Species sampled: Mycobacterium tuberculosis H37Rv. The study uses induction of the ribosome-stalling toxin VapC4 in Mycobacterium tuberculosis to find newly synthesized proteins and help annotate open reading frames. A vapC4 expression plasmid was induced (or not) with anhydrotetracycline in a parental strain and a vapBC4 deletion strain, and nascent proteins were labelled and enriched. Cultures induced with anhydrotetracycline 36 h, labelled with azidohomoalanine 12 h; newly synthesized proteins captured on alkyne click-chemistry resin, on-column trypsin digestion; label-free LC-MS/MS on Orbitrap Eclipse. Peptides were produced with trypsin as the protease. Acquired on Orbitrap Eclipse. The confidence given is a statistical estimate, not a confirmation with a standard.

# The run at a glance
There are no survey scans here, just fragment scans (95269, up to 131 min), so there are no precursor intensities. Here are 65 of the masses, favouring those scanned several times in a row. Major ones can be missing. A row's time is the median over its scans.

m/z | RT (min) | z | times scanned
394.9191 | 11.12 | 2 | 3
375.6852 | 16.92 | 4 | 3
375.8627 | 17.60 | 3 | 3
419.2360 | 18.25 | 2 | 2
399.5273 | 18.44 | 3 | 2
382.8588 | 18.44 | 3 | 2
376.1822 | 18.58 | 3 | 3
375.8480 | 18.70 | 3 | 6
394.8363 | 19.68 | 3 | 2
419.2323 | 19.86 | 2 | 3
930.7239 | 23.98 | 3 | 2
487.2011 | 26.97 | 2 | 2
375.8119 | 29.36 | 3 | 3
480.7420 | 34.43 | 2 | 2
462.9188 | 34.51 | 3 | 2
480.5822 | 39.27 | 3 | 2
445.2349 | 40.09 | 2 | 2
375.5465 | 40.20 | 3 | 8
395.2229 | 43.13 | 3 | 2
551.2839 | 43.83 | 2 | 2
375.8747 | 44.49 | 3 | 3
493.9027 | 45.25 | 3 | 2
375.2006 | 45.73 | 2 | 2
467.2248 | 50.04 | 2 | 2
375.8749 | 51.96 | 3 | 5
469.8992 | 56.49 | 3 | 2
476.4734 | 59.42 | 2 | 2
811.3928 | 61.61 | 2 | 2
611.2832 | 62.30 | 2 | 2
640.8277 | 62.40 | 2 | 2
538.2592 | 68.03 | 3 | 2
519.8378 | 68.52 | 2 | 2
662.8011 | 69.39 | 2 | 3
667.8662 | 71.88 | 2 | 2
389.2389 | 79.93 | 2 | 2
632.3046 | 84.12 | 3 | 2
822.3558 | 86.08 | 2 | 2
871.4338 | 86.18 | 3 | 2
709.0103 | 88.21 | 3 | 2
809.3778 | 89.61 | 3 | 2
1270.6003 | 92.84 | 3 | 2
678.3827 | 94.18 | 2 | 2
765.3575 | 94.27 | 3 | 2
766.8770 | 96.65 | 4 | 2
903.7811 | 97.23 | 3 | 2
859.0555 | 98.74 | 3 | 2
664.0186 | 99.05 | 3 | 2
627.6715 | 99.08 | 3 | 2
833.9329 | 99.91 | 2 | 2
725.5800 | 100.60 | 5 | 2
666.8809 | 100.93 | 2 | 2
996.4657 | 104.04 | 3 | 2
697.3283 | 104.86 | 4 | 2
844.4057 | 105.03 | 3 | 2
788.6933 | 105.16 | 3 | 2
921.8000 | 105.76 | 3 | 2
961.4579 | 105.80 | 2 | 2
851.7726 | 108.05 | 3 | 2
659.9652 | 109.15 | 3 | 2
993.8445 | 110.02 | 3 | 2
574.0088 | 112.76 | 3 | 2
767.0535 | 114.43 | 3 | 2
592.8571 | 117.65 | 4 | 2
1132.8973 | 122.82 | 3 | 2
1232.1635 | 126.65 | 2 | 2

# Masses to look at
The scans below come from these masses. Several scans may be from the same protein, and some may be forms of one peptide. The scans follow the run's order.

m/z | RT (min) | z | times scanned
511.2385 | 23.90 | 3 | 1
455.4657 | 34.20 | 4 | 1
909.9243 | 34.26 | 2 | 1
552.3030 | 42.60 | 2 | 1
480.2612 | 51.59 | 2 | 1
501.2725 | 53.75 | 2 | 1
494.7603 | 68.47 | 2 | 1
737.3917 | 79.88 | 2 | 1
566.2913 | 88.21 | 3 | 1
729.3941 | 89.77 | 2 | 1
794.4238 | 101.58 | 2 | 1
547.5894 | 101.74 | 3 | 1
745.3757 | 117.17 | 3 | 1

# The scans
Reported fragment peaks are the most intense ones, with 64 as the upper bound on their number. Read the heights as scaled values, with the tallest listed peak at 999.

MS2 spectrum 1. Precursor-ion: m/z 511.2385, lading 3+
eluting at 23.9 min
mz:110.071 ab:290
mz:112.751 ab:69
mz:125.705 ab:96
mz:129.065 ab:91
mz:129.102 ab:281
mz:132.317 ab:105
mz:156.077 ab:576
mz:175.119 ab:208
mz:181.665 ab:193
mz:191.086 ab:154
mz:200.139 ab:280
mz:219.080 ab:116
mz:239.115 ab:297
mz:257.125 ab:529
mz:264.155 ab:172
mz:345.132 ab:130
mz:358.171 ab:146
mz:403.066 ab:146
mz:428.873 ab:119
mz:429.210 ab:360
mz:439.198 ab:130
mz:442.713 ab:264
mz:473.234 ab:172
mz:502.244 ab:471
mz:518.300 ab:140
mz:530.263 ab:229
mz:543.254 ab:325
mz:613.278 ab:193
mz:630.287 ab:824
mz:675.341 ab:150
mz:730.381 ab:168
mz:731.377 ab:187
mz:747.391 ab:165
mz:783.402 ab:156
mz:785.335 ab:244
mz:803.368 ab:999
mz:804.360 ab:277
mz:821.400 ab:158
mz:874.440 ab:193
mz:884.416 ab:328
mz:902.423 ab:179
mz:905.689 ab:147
Possible identities: {"SKGEAGTGDVSNATTH": "98%"}
Protein: Pyridoxal 5'-phosphate synthase subunit PdxS (pdxS, P9WII9)
Fragment assignments:
  110.071 immonium H
  129.065 y2++
  156.077 y1
  239.115 y2-H2O
  257.125 y2
  358.171 y3
  429.210 y4
  442.713 b10-H2O++
  473.234 b5
  530.263 b6
  543.254 y5
  630.287 y6
  785.335 b9-H2O
  803.368 b9
  884.416 b10-H2O
  902.423 b10

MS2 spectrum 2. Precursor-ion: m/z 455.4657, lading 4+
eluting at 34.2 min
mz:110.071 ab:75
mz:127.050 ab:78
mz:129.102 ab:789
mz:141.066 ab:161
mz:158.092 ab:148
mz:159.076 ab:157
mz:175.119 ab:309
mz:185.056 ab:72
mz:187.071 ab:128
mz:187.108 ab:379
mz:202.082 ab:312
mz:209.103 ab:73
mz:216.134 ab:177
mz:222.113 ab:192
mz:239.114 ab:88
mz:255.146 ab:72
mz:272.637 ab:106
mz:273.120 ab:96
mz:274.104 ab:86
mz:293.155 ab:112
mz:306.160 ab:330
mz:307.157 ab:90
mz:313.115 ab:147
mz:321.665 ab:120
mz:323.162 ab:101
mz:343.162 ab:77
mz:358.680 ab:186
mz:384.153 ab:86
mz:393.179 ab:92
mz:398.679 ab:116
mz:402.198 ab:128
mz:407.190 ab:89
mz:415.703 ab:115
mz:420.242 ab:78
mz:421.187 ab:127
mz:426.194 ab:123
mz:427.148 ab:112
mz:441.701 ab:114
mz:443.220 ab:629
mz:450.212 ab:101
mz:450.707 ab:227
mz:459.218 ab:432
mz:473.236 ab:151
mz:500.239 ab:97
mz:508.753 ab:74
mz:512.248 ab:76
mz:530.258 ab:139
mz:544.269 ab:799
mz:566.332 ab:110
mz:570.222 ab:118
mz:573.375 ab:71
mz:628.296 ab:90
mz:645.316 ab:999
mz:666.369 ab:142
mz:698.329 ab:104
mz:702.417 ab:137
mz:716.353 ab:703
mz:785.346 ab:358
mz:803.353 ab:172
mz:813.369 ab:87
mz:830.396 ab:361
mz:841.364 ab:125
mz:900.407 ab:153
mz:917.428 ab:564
Compared with scan 1, this peptide measures about 287.14 Da heavier. The peaks in common include that scan's b5, b6 and b9. Shifted by that mass, divided by the ion's charge: scan 1's y1 to 443.220 (y3 here), y2 to 544.269 (y4 here), y2++ to 272.637 (y4++ here), y3 to 645.316 (y5 here), y4 to 716.353 (y6 here).
Possible identities: {"SKGEAGTGDVSNATTHMR": "98%"}
Protein: Pyridoxal 5'-phosphate synthase subunit PdxS (pdxS, P9WII9)
Fragment assignments:
  110.071 immonium H
  141.066 internal GT-H2O
  158.092 y1-NH3
  159.076 internal GT
  175.119 y1
  187.071 internal GE
  187.108 internal VS
  202.082 internal SN
  216.134 b2
  222.113 y3++
  239.114 internal TH
  255.146 b3-H2O
  272.637 y4++
  273.120 internal SNA
  274.104 internal TGD
  306.160 y2
  323.162 y5++
  358.680 y6++
  393.179 b9-H2O++
  402.198 b4
  407.190 y7-NH3++
  415.703 y7++
  426.194 y3-NH3
  443.220 y3
  450.212 y8-H2O++
  450.707 y8-NH3++
  459.218 y8++
  473.236 b5
  500.239 y9-NH3++
  508.753 y9++
  512.248 b6-H2O
  530.258 b6
  544.269 y4
  645.316 y5
  716.353 y6
  785.346 b9-H2O
  803.353 b9
  813.369 y7-NH3
  830.396 y7
  900.407 y8-NH3
  917.428 y8

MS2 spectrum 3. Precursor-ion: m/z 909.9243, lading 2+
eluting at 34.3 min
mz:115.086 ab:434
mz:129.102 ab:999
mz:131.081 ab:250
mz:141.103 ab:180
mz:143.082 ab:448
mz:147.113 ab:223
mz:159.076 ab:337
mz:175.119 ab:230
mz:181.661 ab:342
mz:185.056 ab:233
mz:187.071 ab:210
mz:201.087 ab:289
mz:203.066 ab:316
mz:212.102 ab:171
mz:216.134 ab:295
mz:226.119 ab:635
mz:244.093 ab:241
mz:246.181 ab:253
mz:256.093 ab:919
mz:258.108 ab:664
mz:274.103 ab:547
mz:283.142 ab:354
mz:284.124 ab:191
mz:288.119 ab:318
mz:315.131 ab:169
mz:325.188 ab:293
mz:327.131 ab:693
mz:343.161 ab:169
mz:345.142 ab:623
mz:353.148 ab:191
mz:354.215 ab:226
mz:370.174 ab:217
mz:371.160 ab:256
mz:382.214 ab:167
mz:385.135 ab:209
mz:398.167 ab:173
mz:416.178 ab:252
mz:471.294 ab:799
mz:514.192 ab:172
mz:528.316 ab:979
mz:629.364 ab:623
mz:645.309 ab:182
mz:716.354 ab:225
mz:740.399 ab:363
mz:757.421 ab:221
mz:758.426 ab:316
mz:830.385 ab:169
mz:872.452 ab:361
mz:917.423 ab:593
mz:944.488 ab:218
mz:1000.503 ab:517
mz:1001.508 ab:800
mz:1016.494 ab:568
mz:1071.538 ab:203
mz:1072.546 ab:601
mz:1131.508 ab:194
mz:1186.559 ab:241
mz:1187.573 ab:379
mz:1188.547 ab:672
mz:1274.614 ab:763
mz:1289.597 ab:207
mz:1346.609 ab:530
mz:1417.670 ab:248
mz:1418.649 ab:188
The same neutral mass as scan 2, in a different charge state and at about the same time. Shared peaks include that scan's b2, y1, y5, y6, y7 and y8.
Possible identities: {"SKGEAGTGDVSNATTHMR": "99%"}
Protein: Pyridoxal 5'-phosphate synthase subunit PdxS (pdxS, P9WII9)
Fragment assignments:
  175.119 y1
  216.134 b2
  645.309 y5
  716.354 y6
  830.385 y7
  917.423 y8
  1016.494 y9
  1131.508 y10
  1188.547 y11
  1289.597 y12
  1346.609 y13
  1417.670 y14
Likely co-fragmented peptide: AADSAESDAGADQTGPQVK (2+), giving b2 143.082, y1 147.113, y2 246.181, b3 258.108, b4 345.142, b5 416.178, y4 471.294, y5 528.316, y6 629.364, y7 757.421, y8 872.452, y10 1000.503, y11 1071.538

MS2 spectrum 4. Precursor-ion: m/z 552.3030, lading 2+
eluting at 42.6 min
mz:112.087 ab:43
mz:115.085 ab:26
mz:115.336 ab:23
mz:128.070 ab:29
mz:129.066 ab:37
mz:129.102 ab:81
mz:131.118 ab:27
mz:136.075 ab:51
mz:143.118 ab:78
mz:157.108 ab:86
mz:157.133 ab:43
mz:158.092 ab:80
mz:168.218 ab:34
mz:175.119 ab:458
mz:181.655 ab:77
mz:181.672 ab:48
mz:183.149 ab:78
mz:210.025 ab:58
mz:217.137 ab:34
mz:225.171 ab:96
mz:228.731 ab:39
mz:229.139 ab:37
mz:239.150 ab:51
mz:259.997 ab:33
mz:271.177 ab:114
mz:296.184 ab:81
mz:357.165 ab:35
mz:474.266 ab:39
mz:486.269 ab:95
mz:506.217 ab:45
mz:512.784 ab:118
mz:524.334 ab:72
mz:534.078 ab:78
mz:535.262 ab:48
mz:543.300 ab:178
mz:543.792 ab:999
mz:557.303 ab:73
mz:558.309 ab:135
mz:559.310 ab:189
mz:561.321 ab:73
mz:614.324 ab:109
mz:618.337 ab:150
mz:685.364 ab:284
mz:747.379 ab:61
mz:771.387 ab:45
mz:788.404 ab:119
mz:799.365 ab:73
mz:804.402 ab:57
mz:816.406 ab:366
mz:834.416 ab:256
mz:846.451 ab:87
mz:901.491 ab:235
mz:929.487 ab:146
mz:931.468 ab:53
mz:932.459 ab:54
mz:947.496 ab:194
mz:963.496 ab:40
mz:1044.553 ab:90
Possible identities: {"RISEGAAMIR": "99%"}
Protein: Pyridoxal 5'-phosphate synthase subunit PdxS (pdxS, P9WII9)
Fragment assignments:
  112.087 immonium R-NH3
  129.066 internal GA
  157.108 y1-H2O
  158.092 y1-NH3
  175.119 y1
  271.177 y2-NH3
  486.269 b4
  543.300 precursor-H2O++
  543.792 precursor-NH3++
  561.321 y5
  614.324 b6
  618.337 y6
  685.364 b7
  747.379 y7
  788.404 a8
  799.365 b8-NH3
  816.406 b8
  834.416 y8
  901.491 a9
  929.487 b9
  947.496 y9

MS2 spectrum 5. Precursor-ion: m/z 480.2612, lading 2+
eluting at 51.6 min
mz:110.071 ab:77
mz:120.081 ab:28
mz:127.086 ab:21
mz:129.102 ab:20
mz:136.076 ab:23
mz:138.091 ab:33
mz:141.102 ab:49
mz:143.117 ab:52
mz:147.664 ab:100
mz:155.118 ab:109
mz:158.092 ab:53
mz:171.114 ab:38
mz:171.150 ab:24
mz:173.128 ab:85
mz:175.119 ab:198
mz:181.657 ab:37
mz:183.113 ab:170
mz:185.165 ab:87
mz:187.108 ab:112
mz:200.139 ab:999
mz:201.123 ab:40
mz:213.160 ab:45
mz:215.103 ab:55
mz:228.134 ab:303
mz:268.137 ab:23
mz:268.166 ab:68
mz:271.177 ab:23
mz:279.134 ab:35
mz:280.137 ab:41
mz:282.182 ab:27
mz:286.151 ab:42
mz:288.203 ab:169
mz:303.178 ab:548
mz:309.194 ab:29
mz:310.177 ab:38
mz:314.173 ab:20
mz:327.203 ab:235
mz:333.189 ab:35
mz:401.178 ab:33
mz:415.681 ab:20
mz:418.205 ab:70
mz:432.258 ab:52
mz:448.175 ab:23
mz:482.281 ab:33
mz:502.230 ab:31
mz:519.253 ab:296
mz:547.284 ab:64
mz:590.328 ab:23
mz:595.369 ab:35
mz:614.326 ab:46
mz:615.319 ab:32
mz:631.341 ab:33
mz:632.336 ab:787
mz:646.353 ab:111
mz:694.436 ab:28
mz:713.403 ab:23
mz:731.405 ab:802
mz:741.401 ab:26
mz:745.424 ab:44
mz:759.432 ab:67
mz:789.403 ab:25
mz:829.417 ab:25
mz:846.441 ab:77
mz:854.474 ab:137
Possible identities: {"DVVVGSDLR": "90%"}
Protein: FHA domain-containing protein (Rv3360, O50389)
Fragment assignments:
  158.092 y1-NH3
  175.119 y1
  187.108 a2
  215.103 b2
  271.177 y2-NH3
  288.203 y2
  314.173 b3
  547.284 y5
  646.353 y6
  745.424 y7
Likely co-fragmented peptide: NLVLTDGAR (2+), giving b2 228.134, y3 303.178, b3 327.203, y4 418.205, y5 519.253, y6 632.336, y7 731.405

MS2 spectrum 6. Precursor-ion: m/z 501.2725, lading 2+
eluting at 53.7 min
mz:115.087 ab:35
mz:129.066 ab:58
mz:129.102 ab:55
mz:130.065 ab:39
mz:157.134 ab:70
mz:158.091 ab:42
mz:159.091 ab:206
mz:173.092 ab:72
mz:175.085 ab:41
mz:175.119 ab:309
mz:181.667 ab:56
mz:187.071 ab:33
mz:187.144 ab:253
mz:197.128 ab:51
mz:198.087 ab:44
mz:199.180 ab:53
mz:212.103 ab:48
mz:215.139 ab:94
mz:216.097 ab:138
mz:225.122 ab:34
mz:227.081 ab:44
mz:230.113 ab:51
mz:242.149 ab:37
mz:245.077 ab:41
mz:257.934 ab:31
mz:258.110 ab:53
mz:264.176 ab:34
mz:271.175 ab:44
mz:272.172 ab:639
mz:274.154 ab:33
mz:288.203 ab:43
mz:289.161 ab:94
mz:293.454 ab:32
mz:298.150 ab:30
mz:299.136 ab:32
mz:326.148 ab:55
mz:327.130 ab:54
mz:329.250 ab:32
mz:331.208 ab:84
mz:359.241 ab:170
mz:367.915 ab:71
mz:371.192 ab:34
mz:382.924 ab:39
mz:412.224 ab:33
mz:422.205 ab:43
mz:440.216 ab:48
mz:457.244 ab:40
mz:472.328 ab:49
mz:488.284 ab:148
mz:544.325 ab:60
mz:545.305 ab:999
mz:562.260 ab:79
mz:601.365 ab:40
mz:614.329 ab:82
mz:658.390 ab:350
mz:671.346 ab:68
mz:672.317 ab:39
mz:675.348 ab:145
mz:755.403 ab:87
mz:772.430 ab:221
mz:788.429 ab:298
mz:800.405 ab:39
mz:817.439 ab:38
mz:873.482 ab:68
Possible identities: {"GATNLGEALR": "99%"}
Protein: Pyridoxal 5'-phosphate synthase subunit PdxS (pdxS, P9WII9)
Fragment assignments:
  129.066 b2
  158.091 y1-NH3
  173.092 internal AT
  175.119 y1
  187.071 internal GE
  198.087 internal TN-H2O
  212.103 b3-H2O
  216.097 internal TN
  230.113 b3
  258.110 internal GEA
  271.175 y2-NH3
  288.203 y2
  326.148 b4-H2O
  327.130 b4-NH3
  359.241 y3
  371.192 internal LGEA
  440.216 b5-NH3
  457.244 b5
  488.284 y4
  545.305 y5
  658.390 y6
  755.403 y7-NH3
  772.430 y7
  873.482 y8

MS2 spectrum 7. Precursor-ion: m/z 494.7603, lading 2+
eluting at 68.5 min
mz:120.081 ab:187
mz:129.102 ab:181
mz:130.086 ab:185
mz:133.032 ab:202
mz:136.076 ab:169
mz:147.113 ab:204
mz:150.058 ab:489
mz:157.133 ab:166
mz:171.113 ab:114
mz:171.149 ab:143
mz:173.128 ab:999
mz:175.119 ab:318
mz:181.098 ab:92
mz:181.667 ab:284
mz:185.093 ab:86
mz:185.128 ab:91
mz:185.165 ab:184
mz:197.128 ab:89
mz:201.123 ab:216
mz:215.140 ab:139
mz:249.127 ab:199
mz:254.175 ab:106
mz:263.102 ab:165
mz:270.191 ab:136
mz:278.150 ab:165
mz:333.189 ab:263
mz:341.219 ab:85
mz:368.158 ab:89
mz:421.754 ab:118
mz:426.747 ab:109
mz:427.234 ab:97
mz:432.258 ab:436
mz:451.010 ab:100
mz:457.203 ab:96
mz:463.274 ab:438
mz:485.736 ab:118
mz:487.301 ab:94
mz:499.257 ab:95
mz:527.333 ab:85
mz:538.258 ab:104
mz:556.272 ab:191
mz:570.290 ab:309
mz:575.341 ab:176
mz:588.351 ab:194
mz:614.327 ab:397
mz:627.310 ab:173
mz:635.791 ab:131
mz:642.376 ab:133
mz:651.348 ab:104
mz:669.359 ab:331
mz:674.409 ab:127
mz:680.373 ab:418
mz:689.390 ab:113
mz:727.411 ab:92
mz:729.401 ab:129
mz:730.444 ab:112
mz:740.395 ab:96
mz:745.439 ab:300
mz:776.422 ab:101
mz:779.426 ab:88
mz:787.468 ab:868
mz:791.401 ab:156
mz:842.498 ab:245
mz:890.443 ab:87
Possible identities: {"IAEGAGAVAVM": "90%"}
Protein: Pyridoxal 5'-phosphate synthase subunit PdxS (pdxS, P9WII9)
Fragment assignments:
  150.058 y1
  157.133 a2
  185.128 b2
  249.127 y2
  499.257 b6
  570.290 b7
  651.348 b8-H2O
  669.359 b8
  740.395 b9

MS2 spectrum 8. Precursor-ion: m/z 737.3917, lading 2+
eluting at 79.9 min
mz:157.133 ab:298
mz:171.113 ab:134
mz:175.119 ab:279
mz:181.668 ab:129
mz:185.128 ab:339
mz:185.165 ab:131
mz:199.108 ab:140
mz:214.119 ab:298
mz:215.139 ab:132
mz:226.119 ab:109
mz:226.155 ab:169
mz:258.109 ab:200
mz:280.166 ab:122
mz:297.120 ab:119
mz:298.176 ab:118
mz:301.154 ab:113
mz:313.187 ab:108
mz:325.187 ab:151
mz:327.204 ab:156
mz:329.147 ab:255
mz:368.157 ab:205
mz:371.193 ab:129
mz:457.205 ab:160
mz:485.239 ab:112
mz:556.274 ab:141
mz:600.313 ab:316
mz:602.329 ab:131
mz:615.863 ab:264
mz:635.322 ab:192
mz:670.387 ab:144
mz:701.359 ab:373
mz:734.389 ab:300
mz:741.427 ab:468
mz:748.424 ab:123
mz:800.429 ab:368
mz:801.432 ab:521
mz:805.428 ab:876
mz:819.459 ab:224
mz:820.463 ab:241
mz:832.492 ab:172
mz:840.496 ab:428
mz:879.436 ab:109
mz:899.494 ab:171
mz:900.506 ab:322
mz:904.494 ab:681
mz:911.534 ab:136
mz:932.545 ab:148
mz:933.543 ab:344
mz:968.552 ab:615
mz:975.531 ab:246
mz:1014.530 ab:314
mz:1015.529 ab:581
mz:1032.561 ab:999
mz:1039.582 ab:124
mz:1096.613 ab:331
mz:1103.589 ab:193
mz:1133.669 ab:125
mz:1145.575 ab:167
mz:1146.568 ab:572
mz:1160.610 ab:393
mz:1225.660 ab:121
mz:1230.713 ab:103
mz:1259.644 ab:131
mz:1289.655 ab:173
Relative to scan 7, this peptide measures about 485.26 Da heavier. The peaks in common include that scan's b2. Moved by the same mass: that scan's y1 to 635.322 (y5 here), y2 to 734.389 (y6 here).
Possible identities: {"IAEGAGAVAVM[Oxidation]ALER": "99%"}
Protein: Pyridoxal 5'-phosphate synthase subunit PdxS (pdxS, P9WII9)
Fragment assignments:
  157.133 a2
  175.119 y1
  185.128 b2
  258.109 internal AEG
  329.147 internal AEGA
  371.193 b4
  635.322 y5
  670.387 y6-CH4SO
  734.389 y6
  741.427 y7-CH4SO
  805.428 y7
  840.496 y8-CH4SO
  904.494 y8
  911.534 y9-CH4SO
  968.552 y10-CH4SO
  975.531 y9
  1015.529 y10-NH3
  1032.561 y10
  1096.613 y12-CH4SO
  1103.589 y11
  1160.610 y12
  1225.660 y13-CH4SO
  1289.655 y13
Likely co-fragmented peptide: GGVIMDVVTPEQAR (2+), giving b3 214.119, b4 327.204, y5 600.313, y6 701.359, y7 800.429, y8 899.494, y9 1014.530

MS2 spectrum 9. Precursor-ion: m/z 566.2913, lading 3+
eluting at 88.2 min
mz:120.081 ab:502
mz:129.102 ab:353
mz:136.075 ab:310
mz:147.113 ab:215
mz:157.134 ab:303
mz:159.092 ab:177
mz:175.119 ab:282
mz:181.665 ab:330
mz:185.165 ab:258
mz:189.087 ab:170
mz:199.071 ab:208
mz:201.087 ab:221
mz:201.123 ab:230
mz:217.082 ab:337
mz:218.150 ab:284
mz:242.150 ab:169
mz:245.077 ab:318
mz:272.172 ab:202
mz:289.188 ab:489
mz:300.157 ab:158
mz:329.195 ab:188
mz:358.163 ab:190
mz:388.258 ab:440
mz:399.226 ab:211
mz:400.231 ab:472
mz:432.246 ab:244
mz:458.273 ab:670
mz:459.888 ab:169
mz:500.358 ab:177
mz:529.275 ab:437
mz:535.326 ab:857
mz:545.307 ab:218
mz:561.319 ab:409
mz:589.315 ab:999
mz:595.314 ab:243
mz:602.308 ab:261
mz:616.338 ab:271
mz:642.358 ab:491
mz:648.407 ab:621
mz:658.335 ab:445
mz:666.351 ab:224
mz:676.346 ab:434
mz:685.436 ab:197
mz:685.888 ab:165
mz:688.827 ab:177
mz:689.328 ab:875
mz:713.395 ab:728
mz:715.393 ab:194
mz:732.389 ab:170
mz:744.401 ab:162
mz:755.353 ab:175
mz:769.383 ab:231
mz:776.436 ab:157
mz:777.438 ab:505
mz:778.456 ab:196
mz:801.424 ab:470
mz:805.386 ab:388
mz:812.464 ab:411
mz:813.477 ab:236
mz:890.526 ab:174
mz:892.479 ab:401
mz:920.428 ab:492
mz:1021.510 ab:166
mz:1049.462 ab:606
Possible identities: {"RLTSMSEDELFVAAK": "99%"}
Protein: Pyridoxal 5'-phosphate synthase subunit PdxS (pdxS, P9WII9)
Fragment assignments:
  120.081 immonium F
  129.102 y1-H2O
  147.113 y1
  189.087 internal TS
  199.071 internal SE-H2O
  201.123 y2-NH3
  217.082 internal SE
  218.150 y2
  242.150 internal VAA
  245.077 internal ED
  289.188 y3
  358.163 internal DEL
  388.258 y4
  458.273 b4
  535.326 y5
  561.319 a5
  589.315 b5
  648.407 y6
  658.335 b6-H2O
  676.346 b6
  805.386 b7
  892.479 y8
  920.428 b8
  1021.510 y9
  1049.462 b9

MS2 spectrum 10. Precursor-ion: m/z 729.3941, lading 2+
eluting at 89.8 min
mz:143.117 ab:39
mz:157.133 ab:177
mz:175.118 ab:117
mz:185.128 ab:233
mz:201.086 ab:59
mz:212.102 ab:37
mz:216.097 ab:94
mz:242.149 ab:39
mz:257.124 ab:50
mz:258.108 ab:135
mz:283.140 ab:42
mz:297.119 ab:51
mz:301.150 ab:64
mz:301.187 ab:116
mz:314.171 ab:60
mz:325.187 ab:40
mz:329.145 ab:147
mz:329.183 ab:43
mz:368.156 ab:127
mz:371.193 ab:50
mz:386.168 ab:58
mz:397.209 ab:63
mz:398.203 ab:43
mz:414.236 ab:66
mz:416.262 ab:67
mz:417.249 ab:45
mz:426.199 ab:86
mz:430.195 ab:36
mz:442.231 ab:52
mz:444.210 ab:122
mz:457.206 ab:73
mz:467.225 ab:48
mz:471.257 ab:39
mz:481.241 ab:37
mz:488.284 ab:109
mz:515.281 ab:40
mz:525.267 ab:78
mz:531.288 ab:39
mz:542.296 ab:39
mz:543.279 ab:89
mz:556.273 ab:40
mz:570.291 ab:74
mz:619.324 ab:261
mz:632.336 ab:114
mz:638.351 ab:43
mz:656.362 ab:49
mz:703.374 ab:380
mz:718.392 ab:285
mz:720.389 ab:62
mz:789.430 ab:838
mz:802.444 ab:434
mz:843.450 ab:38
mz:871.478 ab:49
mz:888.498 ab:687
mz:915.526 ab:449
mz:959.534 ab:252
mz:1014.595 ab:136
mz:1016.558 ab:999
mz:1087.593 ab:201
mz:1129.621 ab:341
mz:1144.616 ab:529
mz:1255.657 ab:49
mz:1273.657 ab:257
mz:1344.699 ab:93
Against scan 8, the neutral mass is about 16.00 Da lighter. Recurring here: that scan's b2, b4 and y1. Moved by the same mass: scan 8's y5 to 619.324, y6 to 718.392, y7 to 789.430, y8 to 888.498, y9 to 959.534.
Possible identities: {"IAEGAGAVAVMALER": "99%"}
Protein: Pyridoxal 5'-phosphate synthase subunit PdxS (pdxS, P9WII9)
Fragment assignments:
  157.133 a2
  175.118 y1
  185.128 b2
  201.086 internal AE
  242.149 internal AVA
  257.124 internal GAGA
  258.108 internal AEG
  314.171 b3
  329.145 internal AEGA
  371.193 b4
  414.236 a5
  417.249 y3
  442.231 b5
  471.257 y4-NH3
  481.241 b6-H2O
  488.284 y4
  542.296 a7
  570.291 b7
  619.324 y5
  718.392 y6
  720.389 precursor-H2O++
  789.430 y7
  871.478 y8-NH3
  888.498 y8
  959.534 y9
  1016.558 y10
  1087.593 y11
  1144.616 y12
  1255.657 y13-H2O
  1273.657 y13
  1344.699 y14
Likely co-fragmented peptide: TGGIDVLVATDVAAR (2+), giving b3 216.097, b4 329.183, y4 416.262, b5 444.210, y5 531.288, b6 543.279, y6 632.336, b7 656.362, y7 703.374, y8 802.444, y9 915.526, y10 1014.595, y11 1129.621

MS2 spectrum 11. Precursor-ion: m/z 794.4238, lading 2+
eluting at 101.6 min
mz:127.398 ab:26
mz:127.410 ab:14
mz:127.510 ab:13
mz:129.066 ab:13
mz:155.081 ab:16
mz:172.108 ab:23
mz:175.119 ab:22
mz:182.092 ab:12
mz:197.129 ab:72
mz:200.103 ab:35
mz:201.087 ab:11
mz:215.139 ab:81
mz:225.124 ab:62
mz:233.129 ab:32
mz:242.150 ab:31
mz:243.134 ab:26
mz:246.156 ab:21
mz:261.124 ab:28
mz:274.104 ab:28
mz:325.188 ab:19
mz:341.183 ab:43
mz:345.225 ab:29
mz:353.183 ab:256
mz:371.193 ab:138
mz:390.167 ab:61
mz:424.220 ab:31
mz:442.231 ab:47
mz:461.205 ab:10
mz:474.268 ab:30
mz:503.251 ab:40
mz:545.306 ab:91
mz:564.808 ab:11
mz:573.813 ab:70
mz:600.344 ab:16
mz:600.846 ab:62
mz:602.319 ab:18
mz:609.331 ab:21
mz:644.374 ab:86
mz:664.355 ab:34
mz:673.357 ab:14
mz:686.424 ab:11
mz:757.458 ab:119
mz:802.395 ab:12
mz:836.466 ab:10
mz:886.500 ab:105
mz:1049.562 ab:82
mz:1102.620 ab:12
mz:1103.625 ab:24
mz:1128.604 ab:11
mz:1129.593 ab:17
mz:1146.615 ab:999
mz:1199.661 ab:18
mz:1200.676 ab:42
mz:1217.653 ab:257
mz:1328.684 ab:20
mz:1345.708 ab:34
Possible identities: {"ELQAPYELVAEVAR": "99%"}
Protein: Pyridoxal 5'-phosphate synthase subunit PdxS (pdxS, P9WII9)
Fragment assignments:
  172.108 internal QA-CO
  175.119 y1
  200.103 internal QA
  201.087 internal AE
  215.139 a2
  225.124 b2-H2O
  233.129 internal PY-CO
  242.150 internal LQ
  243.134 b2
  246.156 y2
  261.124 internal PY
  345.225 y3
  353.183 b3-H2O
  371.193 b3
  390.167 internal PYE
  424.220 b4-H2O
  442.231 b4
  461.205 internal APYE
  474.268 y4
  503.251 internal PYEL
  545.306 y5
  564.808 y10-H2O++
  573.813 y10++
  602.319 internal PYELV
  609.331 y11++
  644.374 y6
  664.355 y12-H2O++
  673.357 y12++
  757.458 y7
  886.500 y8
  1049.562 y9
  1128.604 y10-H2O
  1129.593 y10-NH3
  1146.615 y10
  1217.653 y11
  1328.684 y12-NH3
  1345.708 y12

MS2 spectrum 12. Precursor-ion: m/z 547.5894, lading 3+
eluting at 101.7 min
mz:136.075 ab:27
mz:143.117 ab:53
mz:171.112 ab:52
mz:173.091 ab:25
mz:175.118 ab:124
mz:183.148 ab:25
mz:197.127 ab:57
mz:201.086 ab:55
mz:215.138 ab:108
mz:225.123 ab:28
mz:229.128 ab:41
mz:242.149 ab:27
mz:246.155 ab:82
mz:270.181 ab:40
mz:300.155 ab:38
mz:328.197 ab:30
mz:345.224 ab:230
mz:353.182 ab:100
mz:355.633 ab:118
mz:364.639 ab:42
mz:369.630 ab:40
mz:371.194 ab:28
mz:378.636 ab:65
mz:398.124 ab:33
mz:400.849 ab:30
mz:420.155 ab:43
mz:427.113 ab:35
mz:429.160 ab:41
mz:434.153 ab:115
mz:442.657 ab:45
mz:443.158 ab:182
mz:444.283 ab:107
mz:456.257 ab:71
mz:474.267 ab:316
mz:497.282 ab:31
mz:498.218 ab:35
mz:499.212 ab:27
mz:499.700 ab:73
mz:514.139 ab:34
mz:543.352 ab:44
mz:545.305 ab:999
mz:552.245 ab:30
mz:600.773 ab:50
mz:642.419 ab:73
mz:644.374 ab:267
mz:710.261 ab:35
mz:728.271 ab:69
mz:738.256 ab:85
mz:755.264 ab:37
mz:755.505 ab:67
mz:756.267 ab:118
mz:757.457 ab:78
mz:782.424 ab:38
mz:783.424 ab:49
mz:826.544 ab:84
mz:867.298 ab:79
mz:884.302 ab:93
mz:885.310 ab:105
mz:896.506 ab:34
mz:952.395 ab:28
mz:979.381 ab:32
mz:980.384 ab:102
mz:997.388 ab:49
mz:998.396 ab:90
Against scan 11, the neutral mass is about 52.91 Da heavier. Recurring here: that scan's b3, y1, y2, y3, y4, y5, y6 and y7.
Possible identities: {"ELQAPYELVAEVAR and an iron(III) ion in place of three protons (+52.911 Da), position not fixed by the fragments": "90%"}
Protein: Pyridoxal 5'-phosphate synthase subunit PdxS (pdxS, P9WII9)
Fragment assignments:
  136.075 immonium Y
  143.117 internal VA-CO
  171.112 internal VA
  173.091 internal AE-CO
  175.118 y1
  201.086 internal AE
  215.138 a2
  225.123 b2-H2O
  229.128 y2-NH3
  242.149 internal LQ
  246.155 y2
  300.155 internal VAE
  328.197 y3-NH3
  345.224 y3
  353.182 b3-H2O
  371.194 b3
  456.257 y4-H2O
  474.267 y4
  545.305 y5
  644.374 y6
  757.457 y7
  884.302 b7
  885.310 b7 13C
  979.381 b8-H2O
  997.388 b8

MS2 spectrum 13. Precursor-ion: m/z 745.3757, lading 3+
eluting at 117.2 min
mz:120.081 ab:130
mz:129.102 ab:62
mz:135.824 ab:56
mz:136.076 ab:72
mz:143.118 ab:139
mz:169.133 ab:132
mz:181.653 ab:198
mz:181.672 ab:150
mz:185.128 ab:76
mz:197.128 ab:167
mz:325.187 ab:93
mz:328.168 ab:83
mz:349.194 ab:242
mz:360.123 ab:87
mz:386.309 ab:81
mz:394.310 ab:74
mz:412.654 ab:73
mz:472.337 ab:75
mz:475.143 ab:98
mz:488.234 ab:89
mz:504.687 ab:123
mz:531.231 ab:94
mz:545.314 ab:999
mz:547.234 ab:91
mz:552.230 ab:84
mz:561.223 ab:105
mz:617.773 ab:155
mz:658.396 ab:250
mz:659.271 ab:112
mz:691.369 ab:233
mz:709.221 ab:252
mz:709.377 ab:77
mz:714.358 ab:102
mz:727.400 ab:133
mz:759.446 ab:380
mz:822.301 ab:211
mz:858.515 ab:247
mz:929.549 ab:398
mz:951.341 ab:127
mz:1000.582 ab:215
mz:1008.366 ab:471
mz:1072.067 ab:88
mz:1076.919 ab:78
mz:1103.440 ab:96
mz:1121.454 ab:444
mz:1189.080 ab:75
Possible identities: {"M[Oxidation]SDPDM[Oxidation]IEGIIAAVTIPVMAK": "99%"}
Protein: Pyridoxal 5'-phosphate synthase subunit PdxS (pdxS, P9WII9)
Fragment assignments:
  129.102 y1-H2O
  169.133 internal PV-CO
  185.128 internal IA
  197.128 internal PV
  328.168 internal PVM
  349.194 y3
  360.123 internal PDM[Oxidation]
  545.314 y5
  658.396 y6
  659.271 internal PDM[Oxidation]IEG
  709.221 b6
  759.446 y7
  822.301 b7
  858.515 y8
  929.549 y9
  951.341 b8
  1000.582 y10
  1008.366 b9
  1103.440 b10-H2O
  1121.454 b10

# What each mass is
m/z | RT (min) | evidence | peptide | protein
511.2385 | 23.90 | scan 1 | SKGEAGTGDVSNATTH | pdxS
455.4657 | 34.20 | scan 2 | SKGEAGTGDVSNATTHMR | pdxS
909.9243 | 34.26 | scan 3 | SKGEAGTGDVSNATTHMR | pdxS
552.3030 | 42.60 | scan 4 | RISEGAAMIR | pdxS
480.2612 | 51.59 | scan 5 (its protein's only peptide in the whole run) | DVVVGSDLR | FHA domain-containing protein (O50389) (rests on one peptide)
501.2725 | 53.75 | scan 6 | GATNLGEALR | pdxS
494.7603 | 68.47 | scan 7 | IAEGAGAVAVM | pdxS
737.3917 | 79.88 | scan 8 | IAEGAGAVAVM[Oxidation]ALER | pdxS
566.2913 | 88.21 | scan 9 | RLTSMSEDELFVAAK | pdxS
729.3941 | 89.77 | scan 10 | IAEGAGAVAVMALER | pdxS
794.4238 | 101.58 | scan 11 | ELQAPYELVAEVAR | pdxS
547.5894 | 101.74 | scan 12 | ELQAPYELVAEVAR + an iron(III) ion in place of three protons (+52.911 Da) (site open) | pdxS
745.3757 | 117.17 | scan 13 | M[Oxidation]SDPDM[Oxidation]IEGIIAAVTIPVMAK | pdxS

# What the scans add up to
- Scans 1, 2, 3, 4, 6, 7, 8, 9, 10, 11, 12 and 13: 9 peptides of Pyridoxal 5'-phosphate synthase subunit PdxS (pdxS, P9WII9). These scans cover residues 38-52, 66-86, 133-170 and 178-206 of its 299 residues.